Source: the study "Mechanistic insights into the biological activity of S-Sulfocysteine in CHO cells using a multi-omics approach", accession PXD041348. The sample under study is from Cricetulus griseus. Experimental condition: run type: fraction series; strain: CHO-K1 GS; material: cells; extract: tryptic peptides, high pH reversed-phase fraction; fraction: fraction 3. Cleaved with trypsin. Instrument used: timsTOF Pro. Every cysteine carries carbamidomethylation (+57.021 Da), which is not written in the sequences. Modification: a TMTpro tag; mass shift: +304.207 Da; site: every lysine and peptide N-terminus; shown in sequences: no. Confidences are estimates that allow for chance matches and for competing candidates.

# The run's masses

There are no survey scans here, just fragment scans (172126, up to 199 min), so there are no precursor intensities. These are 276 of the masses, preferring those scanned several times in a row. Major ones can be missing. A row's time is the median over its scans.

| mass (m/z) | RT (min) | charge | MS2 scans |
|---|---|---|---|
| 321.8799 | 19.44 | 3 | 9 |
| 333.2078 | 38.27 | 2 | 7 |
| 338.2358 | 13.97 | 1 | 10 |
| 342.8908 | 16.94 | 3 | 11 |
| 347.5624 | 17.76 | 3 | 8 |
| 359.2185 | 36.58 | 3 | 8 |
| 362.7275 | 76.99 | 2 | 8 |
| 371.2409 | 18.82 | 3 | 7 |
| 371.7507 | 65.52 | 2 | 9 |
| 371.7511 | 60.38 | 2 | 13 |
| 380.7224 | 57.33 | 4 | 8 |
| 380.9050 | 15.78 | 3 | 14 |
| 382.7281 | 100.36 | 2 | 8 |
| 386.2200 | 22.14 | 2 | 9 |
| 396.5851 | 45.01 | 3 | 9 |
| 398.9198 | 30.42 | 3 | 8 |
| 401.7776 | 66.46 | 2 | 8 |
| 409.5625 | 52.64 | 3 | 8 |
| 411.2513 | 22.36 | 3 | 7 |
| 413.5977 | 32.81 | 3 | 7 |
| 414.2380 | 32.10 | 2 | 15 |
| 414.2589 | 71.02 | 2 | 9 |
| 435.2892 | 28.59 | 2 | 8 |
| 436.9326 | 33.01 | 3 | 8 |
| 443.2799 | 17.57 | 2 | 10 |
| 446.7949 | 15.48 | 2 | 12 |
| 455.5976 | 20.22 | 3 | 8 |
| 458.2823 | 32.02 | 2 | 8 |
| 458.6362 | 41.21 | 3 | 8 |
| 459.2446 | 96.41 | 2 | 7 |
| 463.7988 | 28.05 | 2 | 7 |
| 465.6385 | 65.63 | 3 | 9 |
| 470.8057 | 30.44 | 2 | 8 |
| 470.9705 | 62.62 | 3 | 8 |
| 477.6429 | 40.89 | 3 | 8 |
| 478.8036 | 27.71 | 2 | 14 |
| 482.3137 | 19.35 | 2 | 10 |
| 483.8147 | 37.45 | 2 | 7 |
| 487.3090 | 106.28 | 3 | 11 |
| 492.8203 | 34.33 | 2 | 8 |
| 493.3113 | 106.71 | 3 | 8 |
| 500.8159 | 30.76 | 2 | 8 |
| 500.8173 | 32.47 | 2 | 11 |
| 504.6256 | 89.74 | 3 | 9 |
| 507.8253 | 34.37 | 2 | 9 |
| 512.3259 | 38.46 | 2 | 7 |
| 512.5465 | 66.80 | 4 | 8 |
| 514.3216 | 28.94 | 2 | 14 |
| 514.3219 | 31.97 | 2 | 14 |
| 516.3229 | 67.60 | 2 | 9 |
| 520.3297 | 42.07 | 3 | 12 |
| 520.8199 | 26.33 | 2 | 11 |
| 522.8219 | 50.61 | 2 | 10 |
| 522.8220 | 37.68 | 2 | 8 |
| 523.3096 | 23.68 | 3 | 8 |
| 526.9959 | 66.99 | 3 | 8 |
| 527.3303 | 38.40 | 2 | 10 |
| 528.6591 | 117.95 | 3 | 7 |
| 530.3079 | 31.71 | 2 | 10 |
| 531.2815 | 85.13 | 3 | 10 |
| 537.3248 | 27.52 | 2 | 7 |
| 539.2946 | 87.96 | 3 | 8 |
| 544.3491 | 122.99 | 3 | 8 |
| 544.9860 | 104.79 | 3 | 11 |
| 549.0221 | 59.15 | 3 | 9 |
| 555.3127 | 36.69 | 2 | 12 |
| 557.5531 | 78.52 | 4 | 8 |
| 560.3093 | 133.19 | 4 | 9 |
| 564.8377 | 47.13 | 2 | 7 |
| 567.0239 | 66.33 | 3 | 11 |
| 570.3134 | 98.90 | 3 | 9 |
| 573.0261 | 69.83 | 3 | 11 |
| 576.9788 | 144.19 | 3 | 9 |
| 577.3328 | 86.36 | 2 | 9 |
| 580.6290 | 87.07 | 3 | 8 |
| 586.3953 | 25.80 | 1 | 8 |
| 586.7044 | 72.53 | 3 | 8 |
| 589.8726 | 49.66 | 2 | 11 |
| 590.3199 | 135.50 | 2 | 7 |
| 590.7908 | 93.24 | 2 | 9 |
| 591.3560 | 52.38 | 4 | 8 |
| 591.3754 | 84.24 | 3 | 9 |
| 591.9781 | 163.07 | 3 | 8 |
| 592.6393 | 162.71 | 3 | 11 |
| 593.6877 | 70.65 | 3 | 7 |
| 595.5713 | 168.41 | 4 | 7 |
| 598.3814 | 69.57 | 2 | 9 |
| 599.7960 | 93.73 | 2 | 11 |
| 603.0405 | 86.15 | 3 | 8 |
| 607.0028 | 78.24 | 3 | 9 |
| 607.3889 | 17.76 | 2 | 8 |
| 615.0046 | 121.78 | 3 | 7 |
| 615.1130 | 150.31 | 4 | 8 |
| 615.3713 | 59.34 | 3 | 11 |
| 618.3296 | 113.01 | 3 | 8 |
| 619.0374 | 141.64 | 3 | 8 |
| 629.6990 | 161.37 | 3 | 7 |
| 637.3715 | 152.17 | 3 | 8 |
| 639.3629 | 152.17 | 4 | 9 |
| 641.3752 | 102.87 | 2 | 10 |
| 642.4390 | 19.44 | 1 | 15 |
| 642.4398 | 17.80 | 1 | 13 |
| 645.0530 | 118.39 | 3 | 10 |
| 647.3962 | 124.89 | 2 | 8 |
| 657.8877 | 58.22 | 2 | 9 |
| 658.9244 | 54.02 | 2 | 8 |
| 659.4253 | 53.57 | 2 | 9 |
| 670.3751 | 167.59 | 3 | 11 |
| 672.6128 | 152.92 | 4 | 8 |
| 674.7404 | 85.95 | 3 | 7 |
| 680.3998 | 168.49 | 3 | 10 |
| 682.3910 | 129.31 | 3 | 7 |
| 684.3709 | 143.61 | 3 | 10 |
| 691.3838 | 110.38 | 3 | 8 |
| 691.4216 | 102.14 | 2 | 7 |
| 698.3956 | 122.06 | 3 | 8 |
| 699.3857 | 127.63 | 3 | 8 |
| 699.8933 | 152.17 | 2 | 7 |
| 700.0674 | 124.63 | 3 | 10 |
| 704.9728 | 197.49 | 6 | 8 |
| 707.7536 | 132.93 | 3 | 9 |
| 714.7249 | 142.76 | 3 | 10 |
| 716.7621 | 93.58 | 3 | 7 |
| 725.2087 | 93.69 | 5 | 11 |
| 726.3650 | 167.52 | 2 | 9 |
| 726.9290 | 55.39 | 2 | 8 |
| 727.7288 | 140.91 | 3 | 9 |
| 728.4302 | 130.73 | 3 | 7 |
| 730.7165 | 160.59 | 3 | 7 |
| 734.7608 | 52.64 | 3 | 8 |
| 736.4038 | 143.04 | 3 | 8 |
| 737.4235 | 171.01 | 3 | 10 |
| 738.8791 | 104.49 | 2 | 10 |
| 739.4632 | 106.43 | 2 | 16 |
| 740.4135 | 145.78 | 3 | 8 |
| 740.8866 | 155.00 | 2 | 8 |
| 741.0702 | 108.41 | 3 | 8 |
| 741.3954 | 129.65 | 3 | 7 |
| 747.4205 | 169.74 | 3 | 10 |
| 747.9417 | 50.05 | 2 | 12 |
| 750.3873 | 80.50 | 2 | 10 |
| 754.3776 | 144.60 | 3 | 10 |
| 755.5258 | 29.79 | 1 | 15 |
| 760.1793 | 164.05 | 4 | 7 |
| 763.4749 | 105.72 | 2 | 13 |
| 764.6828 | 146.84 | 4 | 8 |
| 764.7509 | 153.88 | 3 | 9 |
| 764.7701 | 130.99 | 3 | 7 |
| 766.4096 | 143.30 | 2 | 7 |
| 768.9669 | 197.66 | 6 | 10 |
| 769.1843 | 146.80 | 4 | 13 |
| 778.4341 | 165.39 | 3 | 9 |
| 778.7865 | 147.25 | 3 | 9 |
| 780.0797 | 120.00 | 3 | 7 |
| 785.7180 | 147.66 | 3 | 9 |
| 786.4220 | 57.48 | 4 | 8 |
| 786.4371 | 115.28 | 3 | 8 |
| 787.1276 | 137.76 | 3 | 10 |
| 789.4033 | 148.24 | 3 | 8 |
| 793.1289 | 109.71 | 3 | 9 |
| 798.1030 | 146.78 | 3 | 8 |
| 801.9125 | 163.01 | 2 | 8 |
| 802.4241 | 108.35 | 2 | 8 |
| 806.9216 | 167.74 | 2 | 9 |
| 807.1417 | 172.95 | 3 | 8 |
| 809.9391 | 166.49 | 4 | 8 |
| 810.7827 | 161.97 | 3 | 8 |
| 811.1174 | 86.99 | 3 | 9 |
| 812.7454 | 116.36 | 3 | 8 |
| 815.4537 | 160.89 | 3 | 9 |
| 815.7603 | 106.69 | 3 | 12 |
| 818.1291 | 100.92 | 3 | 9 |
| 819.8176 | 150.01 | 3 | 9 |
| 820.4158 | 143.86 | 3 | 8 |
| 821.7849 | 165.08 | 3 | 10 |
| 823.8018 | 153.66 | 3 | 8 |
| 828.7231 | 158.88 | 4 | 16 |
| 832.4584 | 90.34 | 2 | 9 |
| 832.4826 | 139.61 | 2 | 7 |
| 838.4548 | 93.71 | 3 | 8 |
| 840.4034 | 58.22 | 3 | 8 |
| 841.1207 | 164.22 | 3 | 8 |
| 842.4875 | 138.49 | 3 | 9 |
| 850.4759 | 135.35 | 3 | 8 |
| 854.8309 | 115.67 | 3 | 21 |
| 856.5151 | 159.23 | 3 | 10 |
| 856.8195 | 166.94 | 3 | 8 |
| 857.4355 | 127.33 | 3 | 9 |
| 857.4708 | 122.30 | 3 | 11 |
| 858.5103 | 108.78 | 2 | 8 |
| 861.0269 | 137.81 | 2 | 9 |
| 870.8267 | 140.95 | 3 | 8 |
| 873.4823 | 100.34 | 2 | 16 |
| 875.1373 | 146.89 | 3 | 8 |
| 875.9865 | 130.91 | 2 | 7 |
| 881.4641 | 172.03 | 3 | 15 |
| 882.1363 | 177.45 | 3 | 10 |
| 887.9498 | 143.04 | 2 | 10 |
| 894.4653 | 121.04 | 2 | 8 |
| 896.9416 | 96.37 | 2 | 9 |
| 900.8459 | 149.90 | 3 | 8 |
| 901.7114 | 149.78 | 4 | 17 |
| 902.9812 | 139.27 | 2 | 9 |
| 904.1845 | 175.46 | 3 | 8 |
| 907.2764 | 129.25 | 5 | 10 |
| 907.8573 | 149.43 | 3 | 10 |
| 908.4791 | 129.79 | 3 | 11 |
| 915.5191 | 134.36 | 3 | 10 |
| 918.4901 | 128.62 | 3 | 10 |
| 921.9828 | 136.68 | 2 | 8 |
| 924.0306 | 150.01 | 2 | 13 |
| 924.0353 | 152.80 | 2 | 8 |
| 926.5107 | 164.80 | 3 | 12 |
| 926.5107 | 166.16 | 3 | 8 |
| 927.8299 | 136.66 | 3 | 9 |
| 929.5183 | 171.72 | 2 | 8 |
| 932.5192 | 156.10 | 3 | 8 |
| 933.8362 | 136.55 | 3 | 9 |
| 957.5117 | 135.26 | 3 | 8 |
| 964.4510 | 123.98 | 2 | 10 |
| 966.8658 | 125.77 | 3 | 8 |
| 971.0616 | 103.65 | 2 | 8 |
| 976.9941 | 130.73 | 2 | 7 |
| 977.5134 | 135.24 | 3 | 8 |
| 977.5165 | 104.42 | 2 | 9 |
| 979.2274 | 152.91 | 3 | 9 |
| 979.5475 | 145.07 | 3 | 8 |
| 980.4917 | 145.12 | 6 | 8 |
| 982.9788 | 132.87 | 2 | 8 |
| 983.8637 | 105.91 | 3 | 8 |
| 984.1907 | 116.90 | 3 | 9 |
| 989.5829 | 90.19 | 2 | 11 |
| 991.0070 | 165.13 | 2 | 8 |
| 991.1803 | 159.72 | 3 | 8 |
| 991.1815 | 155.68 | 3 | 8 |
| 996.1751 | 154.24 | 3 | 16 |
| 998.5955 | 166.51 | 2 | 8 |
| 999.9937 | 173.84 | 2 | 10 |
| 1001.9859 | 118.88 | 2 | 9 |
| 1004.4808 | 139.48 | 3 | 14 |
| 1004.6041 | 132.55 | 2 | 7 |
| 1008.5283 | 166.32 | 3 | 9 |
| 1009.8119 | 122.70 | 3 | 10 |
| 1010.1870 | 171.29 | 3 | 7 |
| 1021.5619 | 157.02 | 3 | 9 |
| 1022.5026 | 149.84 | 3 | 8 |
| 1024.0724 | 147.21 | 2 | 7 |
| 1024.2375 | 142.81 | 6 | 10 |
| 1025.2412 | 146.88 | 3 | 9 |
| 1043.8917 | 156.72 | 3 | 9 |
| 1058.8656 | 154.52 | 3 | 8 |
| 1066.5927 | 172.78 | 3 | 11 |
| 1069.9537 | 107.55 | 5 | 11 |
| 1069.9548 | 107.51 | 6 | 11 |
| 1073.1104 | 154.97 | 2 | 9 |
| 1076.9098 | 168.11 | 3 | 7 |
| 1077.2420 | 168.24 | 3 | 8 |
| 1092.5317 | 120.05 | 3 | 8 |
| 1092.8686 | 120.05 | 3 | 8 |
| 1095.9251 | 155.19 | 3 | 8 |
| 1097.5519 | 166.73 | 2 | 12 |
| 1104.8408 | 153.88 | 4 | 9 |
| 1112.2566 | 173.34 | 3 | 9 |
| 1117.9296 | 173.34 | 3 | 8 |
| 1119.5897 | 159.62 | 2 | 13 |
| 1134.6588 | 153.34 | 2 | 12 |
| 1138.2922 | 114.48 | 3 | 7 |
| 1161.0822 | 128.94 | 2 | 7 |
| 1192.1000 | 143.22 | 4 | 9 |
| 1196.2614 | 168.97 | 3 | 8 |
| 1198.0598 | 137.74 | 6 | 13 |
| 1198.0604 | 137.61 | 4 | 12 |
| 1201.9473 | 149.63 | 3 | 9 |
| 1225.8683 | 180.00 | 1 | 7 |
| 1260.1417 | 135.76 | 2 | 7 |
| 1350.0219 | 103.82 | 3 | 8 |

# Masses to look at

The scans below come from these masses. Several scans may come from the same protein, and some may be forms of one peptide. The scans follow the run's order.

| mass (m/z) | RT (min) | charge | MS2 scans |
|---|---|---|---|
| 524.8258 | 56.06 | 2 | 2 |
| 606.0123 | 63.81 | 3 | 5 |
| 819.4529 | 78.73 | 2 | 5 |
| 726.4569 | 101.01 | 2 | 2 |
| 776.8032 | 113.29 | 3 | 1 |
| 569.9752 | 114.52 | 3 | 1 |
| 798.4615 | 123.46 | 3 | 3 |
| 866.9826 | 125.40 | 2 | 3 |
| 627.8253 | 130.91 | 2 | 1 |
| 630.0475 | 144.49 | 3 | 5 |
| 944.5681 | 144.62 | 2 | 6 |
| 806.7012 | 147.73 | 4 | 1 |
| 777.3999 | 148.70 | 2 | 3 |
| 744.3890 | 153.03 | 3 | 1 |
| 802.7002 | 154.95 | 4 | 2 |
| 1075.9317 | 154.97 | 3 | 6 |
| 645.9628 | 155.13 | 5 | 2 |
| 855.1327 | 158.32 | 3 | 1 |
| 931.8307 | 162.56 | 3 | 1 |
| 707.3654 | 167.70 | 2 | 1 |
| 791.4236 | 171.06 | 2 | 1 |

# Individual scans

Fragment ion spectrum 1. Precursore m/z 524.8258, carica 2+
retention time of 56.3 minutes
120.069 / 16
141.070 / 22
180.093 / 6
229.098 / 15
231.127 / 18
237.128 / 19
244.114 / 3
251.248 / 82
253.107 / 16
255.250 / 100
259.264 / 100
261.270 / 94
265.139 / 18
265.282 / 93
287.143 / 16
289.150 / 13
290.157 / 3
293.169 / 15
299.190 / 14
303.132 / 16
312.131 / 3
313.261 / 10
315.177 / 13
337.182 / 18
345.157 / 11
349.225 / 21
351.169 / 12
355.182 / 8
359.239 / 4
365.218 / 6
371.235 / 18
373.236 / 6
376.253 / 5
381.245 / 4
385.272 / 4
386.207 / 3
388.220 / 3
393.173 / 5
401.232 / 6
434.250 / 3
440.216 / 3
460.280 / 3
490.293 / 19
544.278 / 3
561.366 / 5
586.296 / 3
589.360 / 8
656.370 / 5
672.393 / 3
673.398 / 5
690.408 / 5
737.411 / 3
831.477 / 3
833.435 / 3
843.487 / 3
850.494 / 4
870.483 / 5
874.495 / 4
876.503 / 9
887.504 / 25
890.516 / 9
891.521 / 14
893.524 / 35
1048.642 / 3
Proposed peptide: ANVTAIR
Confidence: 90%
Protein: T-complex protein 1 subunit gamma (Cct3, G3HG83)
Marked peaks: y3+ (359.24) | b1+ (376.25) | b2+ (490.29) | a3+ (561.37) | b3+ (589.36) | y6-NH3+ (656.37) | b4-H2O+ (672.39) | y6+ (673.40) | b4+ (690.41) | prec+ (1048.64)

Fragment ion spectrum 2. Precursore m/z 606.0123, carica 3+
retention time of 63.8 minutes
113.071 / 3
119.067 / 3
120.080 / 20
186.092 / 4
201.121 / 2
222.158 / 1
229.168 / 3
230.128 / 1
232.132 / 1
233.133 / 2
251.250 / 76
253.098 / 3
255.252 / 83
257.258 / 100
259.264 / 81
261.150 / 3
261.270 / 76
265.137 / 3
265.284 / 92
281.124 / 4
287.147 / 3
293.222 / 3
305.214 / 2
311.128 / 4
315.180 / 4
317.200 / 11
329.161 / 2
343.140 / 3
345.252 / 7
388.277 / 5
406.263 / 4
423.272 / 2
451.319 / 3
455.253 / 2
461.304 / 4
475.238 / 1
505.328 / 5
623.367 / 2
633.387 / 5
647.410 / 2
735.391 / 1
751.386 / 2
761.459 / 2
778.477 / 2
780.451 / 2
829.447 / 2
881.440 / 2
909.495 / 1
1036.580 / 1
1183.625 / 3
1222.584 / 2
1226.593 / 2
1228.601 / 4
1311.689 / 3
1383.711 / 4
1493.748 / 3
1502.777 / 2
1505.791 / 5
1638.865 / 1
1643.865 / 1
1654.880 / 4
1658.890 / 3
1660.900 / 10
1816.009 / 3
Proposed peptide: TVQFEENGRK
Confidence: 90%
Protein: T-complex protein 1 subunit gamma (Cct3, G3HG83)
Marked peaks: imm. F (120.08) | cleaved tag (305.21) | b1+ (406.26) | y1+ (451.32) | b2+ (505.33) | b3+ (633.39) | y3-NH3+ (647.41) | y4-NH3+ (761.46) | y4+ (778.48) | b4+ (780.45) | b5+ (909.50) | y6+ (1036.58) | y7+ (1183.63) | y8+ (1311.69) | prec+ (1816.01)

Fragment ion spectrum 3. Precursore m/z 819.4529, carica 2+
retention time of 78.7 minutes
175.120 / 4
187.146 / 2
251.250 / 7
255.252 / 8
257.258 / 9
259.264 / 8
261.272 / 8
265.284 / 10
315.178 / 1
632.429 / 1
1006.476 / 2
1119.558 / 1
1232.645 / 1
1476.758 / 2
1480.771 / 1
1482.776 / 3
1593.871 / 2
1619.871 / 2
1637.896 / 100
Proposed peptide: TLIQNCGASTIR
Confidence: 90%
Protein: T-complex protein 1 subunit gamma (Cct3, G3HG83)
Marked peaks: y1+ (175.12) | b3+ (632.43) | y9+ (1006.48) | y10+ (1119.56) | y11+ (1232.65) | prec+ (1637.90)

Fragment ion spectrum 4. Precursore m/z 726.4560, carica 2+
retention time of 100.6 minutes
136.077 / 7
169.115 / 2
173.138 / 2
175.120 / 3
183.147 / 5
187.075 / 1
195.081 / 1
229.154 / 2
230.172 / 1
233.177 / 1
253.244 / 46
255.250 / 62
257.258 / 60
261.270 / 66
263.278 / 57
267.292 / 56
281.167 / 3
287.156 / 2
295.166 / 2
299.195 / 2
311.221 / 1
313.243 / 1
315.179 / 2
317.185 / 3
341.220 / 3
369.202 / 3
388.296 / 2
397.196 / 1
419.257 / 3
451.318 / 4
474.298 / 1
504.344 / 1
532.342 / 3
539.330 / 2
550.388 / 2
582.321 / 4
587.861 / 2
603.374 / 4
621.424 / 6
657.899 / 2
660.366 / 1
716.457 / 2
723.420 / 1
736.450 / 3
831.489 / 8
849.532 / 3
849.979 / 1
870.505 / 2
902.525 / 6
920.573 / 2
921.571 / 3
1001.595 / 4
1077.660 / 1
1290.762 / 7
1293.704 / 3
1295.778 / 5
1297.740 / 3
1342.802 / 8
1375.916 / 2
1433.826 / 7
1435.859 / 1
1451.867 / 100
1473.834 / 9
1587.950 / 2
Proposed peptide: NIALDAVK
Confidence: 90%
Protein: T-complex protein 1 subunit gamma (Cct3, G3HG83)
Marked peaks: b1+ (419.26) | y1+ (451.32) | a2+ (504.34) | b2+ (532.34) | y2+ (550.39) | b3+ (603.37) | y3+ (621.42) | b4+ (716.46) | y4+ (736.45) | b5+ (831.49) | y5+ (849.53) | b6+ (902.53) | y6+ (920.57) | b7+ (1001.60)

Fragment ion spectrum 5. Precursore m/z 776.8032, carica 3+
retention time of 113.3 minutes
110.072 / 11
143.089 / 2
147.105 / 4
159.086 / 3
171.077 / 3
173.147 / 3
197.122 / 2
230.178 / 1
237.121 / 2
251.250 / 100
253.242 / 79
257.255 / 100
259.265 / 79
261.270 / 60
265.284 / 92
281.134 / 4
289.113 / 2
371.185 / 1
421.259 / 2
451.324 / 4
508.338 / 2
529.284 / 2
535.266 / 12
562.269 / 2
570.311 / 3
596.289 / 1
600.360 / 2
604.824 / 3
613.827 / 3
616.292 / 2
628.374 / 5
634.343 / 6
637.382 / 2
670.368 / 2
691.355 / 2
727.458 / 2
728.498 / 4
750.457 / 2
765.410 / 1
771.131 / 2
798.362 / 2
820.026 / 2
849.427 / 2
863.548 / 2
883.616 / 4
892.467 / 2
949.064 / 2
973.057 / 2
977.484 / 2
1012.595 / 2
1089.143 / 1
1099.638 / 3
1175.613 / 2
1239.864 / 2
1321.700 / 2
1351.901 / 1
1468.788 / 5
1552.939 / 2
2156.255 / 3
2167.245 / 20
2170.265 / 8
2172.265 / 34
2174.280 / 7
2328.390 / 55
Proposed peptide: DDVGTGAGLLEIKK
Confidence: 85%
Protein: T-complex protein 1 subunit gamma (Cct3, G3HG83)
Marked peaks: y1+ (451.32) | b2+ (535.27) | b3+ (634.34) | b4+ (691.36) | prec-NH3+++ (771.13) | b6+ (849.43) | y2+ (883.62) | b8+ (977.48) | y6+ (1351.90) | prec+ (2328.39)

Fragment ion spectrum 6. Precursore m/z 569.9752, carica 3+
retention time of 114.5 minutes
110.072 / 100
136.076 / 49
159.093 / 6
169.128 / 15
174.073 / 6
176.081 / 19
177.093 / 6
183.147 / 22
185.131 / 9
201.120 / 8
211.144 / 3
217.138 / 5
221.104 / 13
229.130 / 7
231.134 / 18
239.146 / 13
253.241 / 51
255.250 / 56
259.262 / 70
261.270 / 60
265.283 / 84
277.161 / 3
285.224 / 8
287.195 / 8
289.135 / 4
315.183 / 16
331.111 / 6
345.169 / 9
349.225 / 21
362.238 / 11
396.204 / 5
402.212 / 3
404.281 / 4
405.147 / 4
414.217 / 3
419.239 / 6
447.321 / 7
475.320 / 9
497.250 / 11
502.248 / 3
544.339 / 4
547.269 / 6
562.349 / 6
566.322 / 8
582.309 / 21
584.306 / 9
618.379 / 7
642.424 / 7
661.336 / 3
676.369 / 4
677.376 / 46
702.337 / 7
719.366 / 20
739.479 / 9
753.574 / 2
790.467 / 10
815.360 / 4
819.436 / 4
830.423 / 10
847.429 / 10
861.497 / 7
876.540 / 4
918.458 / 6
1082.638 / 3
Proposed peptide: GISDLAQHYLMR
Confidence: 99%
Protein: T-complex protein 1 subunit gamma (Cct3, G3HG83)
Marked peaks: imm. H (110.07) | imm. Y (136.08) | y2-NH3+ (289.14) | b1+ (362.24) | y3-NH3+ (402.21) | internal HYL (414.22) | y3+ (419.24) | a2+ (447.32) | b2+ (475.32) | b3-H2O+ (544.34) | b3+ (562.35) | y4+ (582.31) | b4+ (677.38) | y5-NH3+ (702.34) | y5+ (719.37) | b5+ (790.47) | y6+ (847.43) | b6+ (861.50) | y7+ (918.46)

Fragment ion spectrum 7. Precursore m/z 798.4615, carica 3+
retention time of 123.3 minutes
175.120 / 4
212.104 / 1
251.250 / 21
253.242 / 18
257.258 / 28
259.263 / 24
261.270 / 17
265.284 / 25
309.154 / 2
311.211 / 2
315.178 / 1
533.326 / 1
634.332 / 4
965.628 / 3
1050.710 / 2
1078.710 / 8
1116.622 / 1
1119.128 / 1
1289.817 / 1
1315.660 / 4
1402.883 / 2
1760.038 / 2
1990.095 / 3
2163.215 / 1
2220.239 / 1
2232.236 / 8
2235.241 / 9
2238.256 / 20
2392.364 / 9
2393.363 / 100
Proposed peptide: VEKIPGGIIEDSCVLR
Confidence: 90%
Protein: T-complex protein 1 subunit gamma (Cct3, G3HG83)
Marked peaks: y1+ (175.12) | y5-NH3++ (309.15) | b2+ (533.33) | y5+ (634.33) | b3+ (965.63) | a4+ (1050.71) | b4+ (1078.71) | b7+ (1289.82) | y12+ (1315.66) | b8+ (1402.88) | b11+ (1760.04) | y15+ (1990.10) | prec+ (2393.36)

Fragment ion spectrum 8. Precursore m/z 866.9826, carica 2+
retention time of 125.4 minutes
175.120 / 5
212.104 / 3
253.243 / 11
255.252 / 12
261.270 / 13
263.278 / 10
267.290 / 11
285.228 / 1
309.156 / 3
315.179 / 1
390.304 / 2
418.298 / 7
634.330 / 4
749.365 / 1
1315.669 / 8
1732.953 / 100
Compared with scan 7, this peptide measures about 660.41 Da lighter. Recurring here: that scan's y1+, y5+ and y12+. Shifted by that mass: that scan's b4+ to 418.30 (b1+ here).
Proposed peptide: IPGGIIEDSCVLR
Confidence: 90%
Protein: T-complex protein 1 subunit gamma (Cct3, G3HG83)
Marked peaks: y1+ (175.12) | a1+ (390.30) | b1+ (418.30) | y5+ (634.33) | y6+ (749.37) | y12+ (1315.67) | prec+ (1732.95)

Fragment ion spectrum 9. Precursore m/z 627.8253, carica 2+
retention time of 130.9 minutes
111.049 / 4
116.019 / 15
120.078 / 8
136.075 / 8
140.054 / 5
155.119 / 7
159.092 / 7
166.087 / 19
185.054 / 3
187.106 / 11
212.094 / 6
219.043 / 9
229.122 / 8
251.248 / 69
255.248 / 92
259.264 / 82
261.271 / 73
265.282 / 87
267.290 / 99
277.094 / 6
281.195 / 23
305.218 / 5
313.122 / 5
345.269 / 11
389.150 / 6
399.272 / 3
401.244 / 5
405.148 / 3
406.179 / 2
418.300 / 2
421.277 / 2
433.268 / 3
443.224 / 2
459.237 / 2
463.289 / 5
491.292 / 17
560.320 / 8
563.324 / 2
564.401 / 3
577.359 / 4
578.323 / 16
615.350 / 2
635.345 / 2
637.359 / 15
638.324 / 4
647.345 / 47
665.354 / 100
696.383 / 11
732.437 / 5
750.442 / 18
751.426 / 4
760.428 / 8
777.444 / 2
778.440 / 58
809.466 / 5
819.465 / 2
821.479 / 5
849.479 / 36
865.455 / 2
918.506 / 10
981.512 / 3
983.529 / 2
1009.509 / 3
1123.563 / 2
Proposed peptide: WSSLACNI
Confidence: 99%
Protein: T-complex protein 1 subunit gamma (Cct3, G3HG83)
Marked peaks: imm. W (159.09) | y2-NH3+ (229.12) | y3-NH3+ (389.15) | y3+ (406.18) | b1+ (491.29) | b2-H2O+ (560.32) | b2+ (578.32) | a3+ (637.36) | b3-H2O+ (647.35) | b3+ (665.35) | a4+ (750.44) | b4-H2O+ (760.43) | b4+ (778.44) | a5+ (821.48) | b5+ (849.48) | a6+ (981.51) | b6+ (1009.51) | b7+ (1123.56)

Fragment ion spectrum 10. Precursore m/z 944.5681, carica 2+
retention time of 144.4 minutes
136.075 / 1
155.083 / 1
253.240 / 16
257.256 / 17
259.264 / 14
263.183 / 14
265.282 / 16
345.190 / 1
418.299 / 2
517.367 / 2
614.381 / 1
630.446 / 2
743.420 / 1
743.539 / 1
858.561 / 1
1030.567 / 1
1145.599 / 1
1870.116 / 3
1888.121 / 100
Proposed peptide: IVLLDSSLEYK
Confidence: 90%
Protein: T-complex protein 1 subunit gamma (Cct3, G3HG83)
Marked peaks: imm. Y (136.08) | b1+ (418.30) | b2+ (517.37) | y2+ (614.38) | b3+ (630.45) | y3+ (743.42) | b4+ (743.54) | b5+ (858.56) | y6+ (1030.57) | y7+ (1145.60) | prec+ (1888.12)

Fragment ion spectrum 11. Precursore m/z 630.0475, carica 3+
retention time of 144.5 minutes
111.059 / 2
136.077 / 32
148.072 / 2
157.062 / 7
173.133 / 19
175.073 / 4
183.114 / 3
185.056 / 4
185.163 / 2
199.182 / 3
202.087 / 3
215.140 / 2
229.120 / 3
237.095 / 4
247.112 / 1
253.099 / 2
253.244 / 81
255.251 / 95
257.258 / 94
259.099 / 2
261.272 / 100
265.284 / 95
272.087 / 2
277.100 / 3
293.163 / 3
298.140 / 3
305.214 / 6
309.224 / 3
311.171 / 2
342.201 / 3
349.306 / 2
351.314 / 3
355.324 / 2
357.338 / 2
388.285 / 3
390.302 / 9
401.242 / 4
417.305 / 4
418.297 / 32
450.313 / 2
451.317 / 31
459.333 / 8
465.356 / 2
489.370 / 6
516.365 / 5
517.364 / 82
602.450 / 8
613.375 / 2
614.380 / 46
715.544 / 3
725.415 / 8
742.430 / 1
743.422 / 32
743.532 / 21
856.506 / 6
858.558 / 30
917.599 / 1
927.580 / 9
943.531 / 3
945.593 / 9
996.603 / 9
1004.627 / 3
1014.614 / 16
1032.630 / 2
Same neutral mass as scan 10, in a different charge state and at about the same time. The peaks in common include that scan's b1+, b2+, b4+, b5+, y2+ and y3+.
Proposed peptide: IVLLDSSLEYK
Confidence: 99%
Protein: T-complex protein 1 subunit gamma (Cct3, G3HG83)
Marked peaks: imm. Y (136.08) | cleaved tag (305.21) | internal LLD (342.20) | a1+ (390.30) | b1+ (418.30) | y1+ (451.32) | a2+ (489.37) | b2+ (517.36) | a3+ (602.45) | y2+ (614.38) | y3-H2O+ (725.42) | y3+ (743.42) | b4+ (743.53) | y4+ (856.51) | b5+ (858.56) | a6+ (917.60) | b6-H2O+ (927.58) | y5+ (943.53) | b6+ (945.59) | a7+ (1004.63) | b7-H2O+ (1014.61) | b7+ (1032.63)

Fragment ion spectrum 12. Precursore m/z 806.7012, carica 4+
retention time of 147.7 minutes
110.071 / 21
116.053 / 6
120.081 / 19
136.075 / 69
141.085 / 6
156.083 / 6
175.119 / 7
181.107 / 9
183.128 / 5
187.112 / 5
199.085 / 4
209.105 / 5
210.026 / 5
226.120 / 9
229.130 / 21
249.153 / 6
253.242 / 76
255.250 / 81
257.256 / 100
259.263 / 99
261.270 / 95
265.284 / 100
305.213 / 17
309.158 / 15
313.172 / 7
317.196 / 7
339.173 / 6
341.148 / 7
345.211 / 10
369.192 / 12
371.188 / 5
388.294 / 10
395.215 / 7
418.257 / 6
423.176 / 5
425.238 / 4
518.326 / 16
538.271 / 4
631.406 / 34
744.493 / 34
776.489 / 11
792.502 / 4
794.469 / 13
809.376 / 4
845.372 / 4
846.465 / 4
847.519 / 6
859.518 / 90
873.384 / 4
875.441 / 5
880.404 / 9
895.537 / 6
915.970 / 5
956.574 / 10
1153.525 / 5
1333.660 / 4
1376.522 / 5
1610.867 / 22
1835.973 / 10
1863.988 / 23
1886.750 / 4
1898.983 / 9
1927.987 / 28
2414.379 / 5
Proposed peptide: NVLLDPQLVPGGGASEM[Oxidation]AVAHALT[Dehydrated]EK
Confidence: 25%
Competing matches: NVLLDPQLVPGGGASEM[Oxidation]AVAHALTE[Dehydrated]K - 10%
The doubt is over which residue is modified.
Protein: T-complex protein 1 subunit gamma (Cct3, G3HG83), if the peptide is right
Marked peaks, taking the likeliest candidate: imm. H (110.07) | cleaved tag (305.21) | internal DPQ (341.15) | b2+ (518.33) | b3+ (631.41) | b4+ (744.49) | y4+ (776.49) | y5+ (847.52) | b5+ (859.52) | y16++ (915.97) | b6+ (956.57) | y17-CH4SO+ (1863.99) | y17+ (1927.99)

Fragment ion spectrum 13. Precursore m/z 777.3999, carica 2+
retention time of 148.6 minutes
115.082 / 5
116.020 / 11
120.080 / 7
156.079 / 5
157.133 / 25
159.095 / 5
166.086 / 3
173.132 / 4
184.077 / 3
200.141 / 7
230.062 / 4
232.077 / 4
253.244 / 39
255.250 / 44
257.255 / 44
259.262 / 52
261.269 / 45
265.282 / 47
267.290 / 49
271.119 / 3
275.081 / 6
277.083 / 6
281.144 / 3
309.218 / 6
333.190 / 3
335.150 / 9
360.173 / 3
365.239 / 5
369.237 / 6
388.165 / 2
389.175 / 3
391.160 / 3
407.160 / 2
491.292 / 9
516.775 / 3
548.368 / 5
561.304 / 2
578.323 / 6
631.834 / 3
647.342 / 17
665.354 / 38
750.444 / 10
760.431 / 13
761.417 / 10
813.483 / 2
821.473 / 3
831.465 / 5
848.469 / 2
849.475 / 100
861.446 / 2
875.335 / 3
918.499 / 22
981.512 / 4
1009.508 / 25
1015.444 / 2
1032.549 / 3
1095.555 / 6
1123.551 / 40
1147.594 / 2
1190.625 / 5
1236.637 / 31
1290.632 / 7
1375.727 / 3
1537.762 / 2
Compared with scan 9, this peptide measures about 299.15 Da heavier. The peaks in common include scan 9's b1+, b2+, b3+, b5+, b6+ and b7+.
Proposed peptide: WSSLACNIALD
Confidence: 99%
Protein: T-complex protein 1 subunit gamma (Cct3, G3HG83)
Marked peaks: internal CNI (388.17) | b1+ (491.29) | b2+ (578.32) | b3-H2O+ (647.34) | b3+ (665.35) | b4-H2O+ (760.43) | b5-H2O+ (831.47) | b5+ (849.48) | a6+ (981.51) | b6+ (1009.51) | a7+ (1095.56) | b7+ (1123.55) | b8+ (1236.64) | b9-NH3+ (1290.63)

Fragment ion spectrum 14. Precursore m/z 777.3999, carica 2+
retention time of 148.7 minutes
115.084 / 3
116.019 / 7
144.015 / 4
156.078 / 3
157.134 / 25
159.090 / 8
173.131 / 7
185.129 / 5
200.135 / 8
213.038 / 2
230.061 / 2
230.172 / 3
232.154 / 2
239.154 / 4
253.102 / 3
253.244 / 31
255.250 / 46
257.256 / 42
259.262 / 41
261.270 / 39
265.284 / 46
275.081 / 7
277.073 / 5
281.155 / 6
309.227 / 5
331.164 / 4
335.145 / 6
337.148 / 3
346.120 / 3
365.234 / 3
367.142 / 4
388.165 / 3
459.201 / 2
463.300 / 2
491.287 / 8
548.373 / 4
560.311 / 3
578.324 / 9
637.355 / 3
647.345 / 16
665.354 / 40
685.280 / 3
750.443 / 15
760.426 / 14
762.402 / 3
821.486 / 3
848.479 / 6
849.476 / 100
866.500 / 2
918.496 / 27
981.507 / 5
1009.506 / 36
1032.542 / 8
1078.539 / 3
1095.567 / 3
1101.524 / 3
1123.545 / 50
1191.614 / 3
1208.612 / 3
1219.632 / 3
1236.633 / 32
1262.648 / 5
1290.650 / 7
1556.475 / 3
Same precursor as scan 13 and at about the same time. The peaks in common include scan 13's b1+, b2+, b3+, b5+, b6+, b7+ and b8+.
Proposed peptide: WSSLACNIALD
Confidence: 99%
Protein: T-complex protein 1 subunit gamma (Cct3, G3HG83)
Marked peaks: internal LA-CO (157.13) | imm. W (159.09) | internal LA (185.13) | internal CN (275.08) | internal CNI (388.17) | internal LACN (459.20) | a1+ (463.30) | b1+ (491.29) | b2-H2O+ (560.31) | b2+ (578.32) | a3+ (637.36) | b3-H2O+ (647.35) | b3+ (665.35) | b4-H2O+ (760.43) | a5+ (821.49) | b5+ (849.48) | a6+ (981.51) | b6+ (1009.51) | b7+ (1123.55) | b8+ (1236.63) | b9-NH3+ (1290.65)

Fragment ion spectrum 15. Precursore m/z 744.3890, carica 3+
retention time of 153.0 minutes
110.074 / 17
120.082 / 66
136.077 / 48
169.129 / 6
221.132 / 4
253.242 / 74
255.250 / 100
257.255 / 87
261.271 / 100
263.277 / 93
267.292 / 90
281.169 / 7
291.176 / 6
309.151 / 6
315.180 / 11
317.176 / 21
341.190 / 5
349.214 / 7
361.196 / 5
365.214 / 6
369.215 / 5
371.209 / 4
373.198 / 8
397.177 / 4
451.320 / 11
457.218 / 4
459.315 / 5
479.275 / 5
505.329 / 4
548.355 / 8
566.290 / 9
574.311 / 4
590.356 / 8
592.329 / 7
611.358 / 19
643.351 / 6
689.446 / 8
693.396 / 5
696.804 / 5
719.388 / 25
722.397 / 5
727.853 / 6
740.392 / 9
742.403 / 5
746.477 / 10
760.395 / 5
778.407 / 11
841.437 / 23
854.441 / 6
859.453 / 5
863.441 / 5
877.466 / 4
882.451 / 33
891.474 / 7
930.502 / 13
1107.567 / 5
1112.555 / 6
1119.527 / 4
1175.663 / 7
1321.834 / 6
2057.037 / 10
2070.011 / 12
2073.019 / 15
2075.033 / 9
Proposed peptide: IGDEYFTFITECK
Confidence: 99%
Protein: T-complex protein 1 subunit gamma (Cct3, G3HG83)
Marked peaks: imm. F (120.08) | imm. Y (136.08) | y1+ (451.32) | b4+ (719.39) | y3+ (740.39) | y4+ (841.44) | b5+ (882.45) | b7-H2O+ (1112.56)

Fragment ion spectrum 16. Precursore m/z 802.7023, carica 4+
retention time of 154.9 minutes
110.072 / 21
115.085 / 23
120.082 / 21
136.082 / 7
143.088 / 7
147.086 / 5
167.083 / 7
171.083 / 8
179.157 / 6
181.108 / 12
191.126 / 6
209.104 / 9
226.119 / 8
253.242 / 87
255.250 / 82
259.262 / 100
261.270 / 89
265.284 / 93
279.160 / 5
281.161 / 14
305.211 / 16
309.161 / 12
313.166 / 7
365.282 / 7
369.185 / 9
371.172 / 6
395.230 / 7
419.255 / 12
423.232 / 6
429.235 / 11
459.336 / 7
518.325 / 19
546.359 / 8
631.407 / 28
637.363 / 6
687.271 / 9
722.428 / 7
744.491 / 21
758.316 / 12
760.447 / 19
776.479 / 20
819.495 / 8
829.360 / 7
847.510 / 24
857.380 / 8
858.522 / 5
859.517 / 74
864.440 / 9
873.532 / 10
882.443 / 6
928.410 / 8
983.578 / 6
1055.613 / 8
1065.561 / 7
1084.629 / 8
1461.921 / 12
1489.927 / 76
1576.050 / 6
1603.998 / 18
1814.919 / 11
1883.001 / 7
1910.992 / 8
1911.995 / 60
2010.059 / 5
Proposed peptide: NVLLDPQLVPGGGASEMAVAHALT[Dehydrated]EK
Confidence: 30%
Competing matches: NVLLDPQLVPGGGASEMAVAHALTE[Dehydrated]K - 10%
The doubt is over which residue is modified.
Protein: T-complex protein 1 subunit gamma (Cct3, G3HG83), if the peptide is right
Marked peaks, taking the likeliest candidate: imm. H (110.07) | cleaved tag (305.21) | b1+ (419.26) | b2+ (518.33) | b3+ (631.41) | b4+ (744.49) | y4+ (776.48) | y5+ (847.51) | b5+ (859.52) | y7+ (1055.61) | b7+ (1084.63) | y16+ (1814.92) | y17+ (1912.00)

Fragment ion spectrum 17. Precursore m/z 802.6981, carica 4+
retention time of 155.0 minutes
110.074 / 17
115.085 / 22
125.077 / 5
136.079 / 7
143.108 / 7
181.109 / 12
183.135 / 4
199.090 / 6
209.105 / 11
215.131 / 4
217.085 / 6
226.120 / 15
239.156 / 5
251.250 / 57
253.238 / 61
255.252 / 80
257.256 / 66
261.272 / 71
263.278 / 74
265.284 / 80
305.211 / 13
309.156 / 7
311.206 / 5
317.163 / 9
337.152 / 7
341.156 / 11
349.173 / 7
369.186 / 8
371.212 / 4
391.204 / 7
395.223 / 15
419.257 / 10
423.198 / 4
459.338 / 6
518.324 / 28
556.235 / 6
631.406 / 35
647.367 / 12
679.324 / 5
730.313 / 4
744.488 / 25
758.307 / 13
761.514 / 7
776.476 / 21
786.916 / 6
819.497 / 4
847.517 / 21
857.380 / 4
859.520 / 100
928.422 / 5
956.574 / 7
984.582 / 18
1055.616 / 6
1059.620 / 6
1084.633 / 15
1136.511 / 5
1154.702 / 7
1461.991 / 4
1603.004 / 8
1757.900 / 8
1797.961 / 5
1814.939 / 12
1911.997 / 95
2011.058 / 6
Proposed peptide: NVLLDPQLVPGGGASEMAVAHALT[Dehydrated]EK
Confidence: 65%
Competing matches: NVLLDPQLVPGGGASEMAVAHALTE[Dehydrated]K - 25%
The doubt is over which residue is modified.
Protein: T-complex protein 1 subunit gamma (Cct3, G3HG83)
Marked peaks, taking the likeliest candidate: imm. H (110.07) | b1+ (419.26) | b2+ (518.32) | b3+ (631.41) | b4+ (744.49) | y4+ (776.48) | y12++ (786.92) | y5+ (847.52) | b5+ (859.52) | b6+ (956.57) | y6+ (984.58) | y7+ (1055.62) | b7+ (1084.63) | y8+ (1154.70) | y15+ (1757.90) | y16+ (1814.94) | y17+ (1912.00) | y18+ (2011.06)

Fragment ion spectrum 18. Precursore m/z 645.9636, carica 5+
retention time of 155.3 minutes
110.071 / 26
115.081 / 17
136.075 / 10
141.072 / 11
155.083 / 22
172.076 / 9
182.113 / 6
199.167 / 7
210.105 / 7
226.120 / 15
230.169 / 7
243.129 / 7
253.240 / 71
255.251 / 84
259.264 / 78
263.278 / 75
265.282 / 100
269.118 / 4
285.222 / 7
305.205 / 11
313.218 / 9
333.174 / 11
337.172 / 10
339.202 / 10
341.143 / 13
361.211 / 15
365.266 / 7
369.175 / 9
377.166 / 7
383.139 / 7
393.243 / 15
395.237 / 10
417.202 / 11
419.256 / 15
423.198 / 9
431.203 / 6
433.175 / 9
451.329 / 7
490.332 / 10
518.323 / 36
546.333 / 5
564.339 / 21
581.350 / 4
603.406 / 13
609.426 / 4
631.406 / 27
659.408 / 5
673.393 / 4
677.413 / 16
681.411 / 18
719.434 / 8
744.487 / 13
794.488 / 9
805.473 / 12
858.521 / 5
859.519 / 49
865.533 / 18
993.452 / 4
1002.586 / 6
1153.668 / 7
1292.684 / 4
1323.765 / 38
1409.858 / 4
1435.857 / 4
Proposed peptide: NVLLDPQLVPGGGASEMAVAHALTEK
Confidence: 90%
Protein: T-complex protein 1 subunit gamma (Cct3, G3HG83)
Marked peaks: imm. H (110.07) | internal PQL (339.20) | internal DPQ (341.14) | b1+ (419.26) | a2+ (490.33) | b2+ (518.32) | a3+ (603.41) | b3+ (631.41) | y3+ (681.41) | b4+ (744.49) | y4+ (794.49) | b5+ (859.52) | y5+ (865.53) | y6+ (1002.59)

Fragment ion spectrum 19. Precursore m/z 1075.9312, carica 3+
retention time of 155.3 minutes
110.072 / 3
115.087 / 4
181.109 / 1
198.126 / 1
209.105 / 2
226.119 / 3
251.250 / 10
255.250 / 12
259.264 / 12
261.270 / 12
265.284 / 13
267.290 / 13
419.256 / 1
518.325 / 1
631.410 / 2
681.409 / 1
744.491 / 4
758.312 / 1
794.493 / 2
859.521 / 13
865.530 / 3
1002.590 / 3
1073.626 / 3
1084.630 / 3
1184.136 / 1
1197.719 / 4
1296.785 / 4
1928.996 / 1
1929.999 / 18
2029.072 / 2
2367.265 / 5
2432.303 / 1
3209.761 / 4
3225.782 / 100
Same neutral mass as scan 18, at another charge and at about the same time. Recurring here: scan 18's b2+, b3+, b4+, b5+, y3+, y4+, y5+ and y6+.
Proposed peptide: NVLLDPQLVPGGGASEMAVAHALTEK
Confidence: 99%
Protein: T-complex protein 1 subunit gamma (Cct3, G3HG83)
Marked peaks: imm. H (110.07) | b1+ (419.26) | b2+ (518.33) | b3+ (631.41) | y3+ (681.41) | b4+ (744.49) | y4+ (794.49) | b5+ (859.52) | y5+ (865.53) | y6+ (1002.59) | y7+ (1073.63) | b7+ (1084.63) | y21++ (1184.14) | b8+ (1197.72) | b9+ (1296.79) | y17+ (1930.00) | y18+ (2029.07) | y21+ (2367.27) | b22+ (2432.30) | prec+ (3225.78)

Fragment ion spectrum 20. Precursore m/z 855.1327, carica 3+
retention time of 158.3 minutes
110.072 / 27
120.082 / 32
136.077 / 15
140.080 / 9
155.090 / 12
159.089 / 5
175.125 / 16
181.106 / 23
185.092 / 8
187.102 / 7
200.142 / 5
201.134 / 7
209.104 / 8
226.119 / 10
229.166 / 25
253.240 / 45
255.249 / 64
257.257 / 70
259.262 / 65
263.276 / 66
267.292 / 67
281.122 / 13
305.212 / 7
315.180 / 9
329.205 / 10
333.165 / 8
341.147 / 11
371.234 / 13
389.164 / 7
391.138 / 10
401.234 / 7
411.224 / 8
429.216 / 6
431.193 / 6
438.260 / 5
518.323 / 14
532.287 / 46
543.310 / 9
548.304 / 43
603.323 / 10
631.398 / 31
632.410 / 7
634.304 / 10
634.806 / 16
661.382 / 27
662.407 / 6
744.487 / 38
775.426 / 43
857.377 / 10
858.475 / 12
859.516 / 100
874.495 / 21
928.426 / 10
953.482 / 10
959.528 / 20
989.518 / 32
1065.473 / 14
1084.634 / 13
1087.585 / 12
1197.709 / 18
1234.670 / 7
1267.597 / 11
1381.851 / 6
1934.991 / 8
Compared with scan 19, the neutral mass is about 662.40 Da lighter. Recurring here: that scan's b2+, b3+, b4+, b5+, b7+ and b8+. Moved by the same mass: that scan's y17+ to 1267.60 (y14+ here).
Proposed peptide: NVLLDPQLVPGGGASEMAVAHAL
Confidence: 80%
Protein: T-complex protein 1 subunit gamma (Cct3, G3HG83), if the peptide is right
Marked peaks: imm. H (110.07) | cleaved tag (305.21) | internal EMAV (431.19) | b2+ (518.32) | b3+ (631.40) | y14++ (634.30) | b4+ (744.49) | b5+ (859.52) | b7+ (1084.63) | b8+ (1197.71) | y14+ (1267.60)

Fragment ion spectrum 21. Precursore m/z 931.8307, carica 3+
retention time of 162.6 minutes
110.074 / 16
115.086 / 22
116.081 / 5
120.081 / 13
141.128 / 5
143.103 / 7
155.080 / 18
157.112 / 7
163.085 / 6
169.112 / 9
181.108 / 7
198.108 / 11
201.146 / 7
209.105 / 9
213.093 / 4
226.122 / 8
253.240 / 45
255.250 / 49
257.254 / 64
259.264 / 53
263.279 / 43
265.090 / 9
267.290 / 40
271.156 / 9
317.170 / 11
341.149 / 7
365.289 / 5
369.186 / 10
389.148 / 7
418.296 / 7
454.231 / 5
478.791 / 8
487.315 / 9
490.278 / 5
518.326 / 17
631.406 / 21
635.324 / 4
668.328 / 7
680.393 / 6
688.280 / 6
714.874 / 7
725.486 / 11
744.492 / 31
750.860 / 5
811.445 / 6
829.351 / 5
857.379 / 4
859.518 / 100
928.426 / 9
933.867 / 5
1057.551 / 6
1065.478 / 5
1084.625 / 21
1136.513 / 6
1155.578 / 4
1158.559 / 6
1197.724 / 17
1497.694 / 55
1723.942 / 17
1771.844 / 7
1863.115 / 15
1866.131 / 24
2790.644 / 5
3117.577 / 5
Compared with scan 19, the neutral mass is about 432.30 Da lighter. Shared peaks include scan 19's b2+, b3+, b4+, b5+, b7+ and b8+. Moved by the same mass: scan 19's y17+ to 1497.69 (y16+ here).
Proposed peptide: NVLLDPQLVPGGGASEMAVAHALTE
Confidence: 90%
Protein: T-complex protein 1 subunit gamma (Cct3, G3HG83)
Marked peaks: imm. H (110.07) | internal LDPQ (454.23) | b2+ (518.33) | b3+ (631.41) | b4+ (744.49) | y8+ (811.45) | b5+ (859.52) | b7+ (1084.63) | y11+ (1158.56) | b8+ (1197.72) | y16+ (1497.69)

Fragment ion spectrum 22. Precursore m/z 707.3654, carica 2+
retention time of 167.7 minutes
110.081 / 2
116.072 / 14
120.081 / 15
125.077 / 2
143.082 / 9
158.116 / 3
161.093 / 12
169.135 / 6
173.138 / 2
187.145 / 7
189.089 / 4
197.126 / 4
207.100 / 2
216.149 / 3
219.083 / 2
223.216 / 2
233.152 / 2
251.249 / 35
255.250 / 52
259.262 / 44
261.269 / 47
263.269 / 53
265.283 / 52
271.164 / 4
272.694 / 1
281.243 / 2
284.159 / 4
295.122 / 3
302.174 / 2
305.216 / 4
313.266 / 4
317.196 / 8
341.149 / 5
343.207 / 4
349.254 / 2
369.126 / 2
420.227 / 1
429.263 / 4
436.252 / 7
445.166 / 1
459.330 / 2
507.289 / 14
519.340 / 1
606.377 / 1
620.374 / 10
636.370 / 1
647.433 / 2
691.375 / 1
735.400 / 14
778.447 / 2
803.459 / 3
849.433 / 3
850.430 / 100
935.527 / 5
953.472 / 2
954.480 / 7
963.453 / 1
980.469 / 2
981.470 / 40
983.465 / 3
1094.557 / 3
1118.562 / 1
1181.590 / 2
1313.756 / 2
Proposed peptide: MALDDMISTL
Confidence: 99%
Protein: T-complex protein 1 subunit gamma (Cct3, G3HG83)
Marked peaks: y2+ (233.15) | y3-H2O+ (302.17) | cleaved tag (305.22) | b1+ (436.25) | b2+ (507.29) | b3+ (620.37) | b4+ (735.40) | b5+ (850.43) | a6+ (953.47) | b6-H2O+ (963.45) | b6+ (981.47) | b7+ (1094.56) | b8+ (1181.59)

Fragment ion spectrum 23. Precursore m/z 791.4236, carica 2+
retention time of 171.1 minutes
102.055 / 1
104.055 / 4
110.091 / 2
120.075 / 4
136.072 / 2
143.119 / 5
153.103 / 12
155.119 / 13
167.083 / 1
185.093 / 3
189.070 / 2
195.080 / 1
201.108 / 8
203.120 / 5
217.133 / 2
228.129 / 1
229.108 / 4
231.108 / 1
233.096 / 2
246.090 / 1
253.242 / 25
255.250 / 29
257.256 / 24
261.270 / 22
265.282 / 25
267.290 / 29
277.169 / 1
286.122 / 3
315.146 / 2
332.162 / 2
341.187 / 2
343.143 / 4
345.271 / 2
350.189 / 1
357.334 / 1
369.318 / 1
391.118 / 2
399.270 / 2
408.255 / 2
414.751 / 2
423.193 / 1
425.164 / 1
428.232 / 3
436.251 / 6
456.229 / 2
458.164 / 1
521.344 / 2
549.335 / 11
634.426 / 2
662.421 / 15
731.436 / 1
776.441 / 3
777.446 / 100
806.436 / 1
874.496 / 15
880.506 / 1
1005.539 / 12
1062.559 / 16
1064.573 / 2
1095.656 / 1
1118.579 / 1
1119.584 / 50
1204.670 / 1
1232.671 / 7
Proposed peptide: MLLDPMGGIVMT
Confidence: 99%
Protein: T-complex protein 1 subunit gamma (Cct3, G3HG83)
Marked peaks: y1-H2O+ (102.06) | imm. M (104.06) | internal MG (189.07) | y2-H2O+ (233.10) | internal MGG (246.09) | internal PMG (286.12) | y3-H2O+ (332.16) | internal PMGG (343.14) | a1+ (408.26) | b1+ (436.25) | a2+ (521.34) | b2+ (549.34) | a3+ (634.43) | b3+ (662.42) | b4+ (777.45) | b5+ (874.50) | b6+ (1005.54) | b7+ (1062.56) | b8+ (1119.58) | a9+ (1204.67) | b9+ (1232.67)

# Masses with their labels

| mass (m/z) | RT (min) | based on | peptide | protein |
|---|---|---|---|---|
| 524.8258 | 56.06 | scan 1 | ANVTAIR | Cct3 |
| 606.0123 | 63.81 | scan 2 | TVQFEENGRK | Cct3 |
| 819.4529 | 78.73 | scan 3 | TLIQNCGASTIR | Cct3 |
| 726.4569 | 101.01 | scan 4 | NIALDAVK | Cct3 |
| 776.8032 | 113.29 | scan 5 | DDVGTGAGLLEIKK | Cct3 |
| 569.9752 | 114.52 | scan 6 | GISDLAQHYLMR | Cct3 |
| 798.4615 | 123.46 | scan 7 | VEKIPGGIIEDSCVLR | Cct3 |
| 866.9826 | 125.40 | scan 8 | IPGGIIEDSCVLR | Cct3 |
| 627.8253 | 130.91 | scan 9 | WSSLACNI | Cct3 |
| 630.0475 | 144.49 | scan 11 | IVLLDSSLEYK | Cct3 |
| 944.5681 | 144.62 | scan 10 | IVLLDSSLEYK | Cct3 |
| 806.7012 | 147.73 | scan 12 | NVLLDPQLVPGGGASEM[Oxidation]AVAHALT[Dehydrated]EK (only a guess) | Cct3, if the peptide is right |
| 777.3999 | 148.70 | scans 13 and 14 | WSSLACNIALD | Cct3 |
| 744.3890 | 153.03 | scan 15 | IGDEYFTFITECK | Cct3 |
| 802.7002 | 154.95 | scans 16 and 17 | NVLLDPQLVPGGGASEMAVAHALT[Dehydrated]EK (site uncertain) | Cct3 |
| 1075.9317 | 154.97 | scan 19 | NVLLDPQLVPGGGASEMAVAHALTEK | Cct3 |
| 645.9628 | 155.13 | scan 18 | NVLLDPQLVPGGGASEMAVAHALTEK | Cct3 |
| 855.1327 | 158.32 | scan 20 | NVLLDPQLVPGGGASEMAVAHAL (uncertain) | Cct3, if the peptide is right |
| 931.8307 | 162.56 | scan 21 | NVLLDPQLVPGGGASEMAVAHALTE | Cct3 |
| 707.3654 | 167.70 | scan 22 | MALDDMISTL | Cct3 |
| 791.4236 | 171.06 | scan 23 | MLLDPMGGIVMT | Cct3 |

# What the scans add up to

- Scans 1, 2, 3, 4, 5, 6, 7, 8, 9, 10, 11, 13, 14, 15, 17, 18, 19, 21, 22 and 23: 16 peptides of T-complex protein 1 subunit gamma (Cct3, G3HG83). These scans cover residues 49-60, 128-137, 168-191, 201-216, 238-248, 295-313, 341-367, 400-425 and 450-461 of its 545 residues. Scans 12, 16 and 20 may belong here too.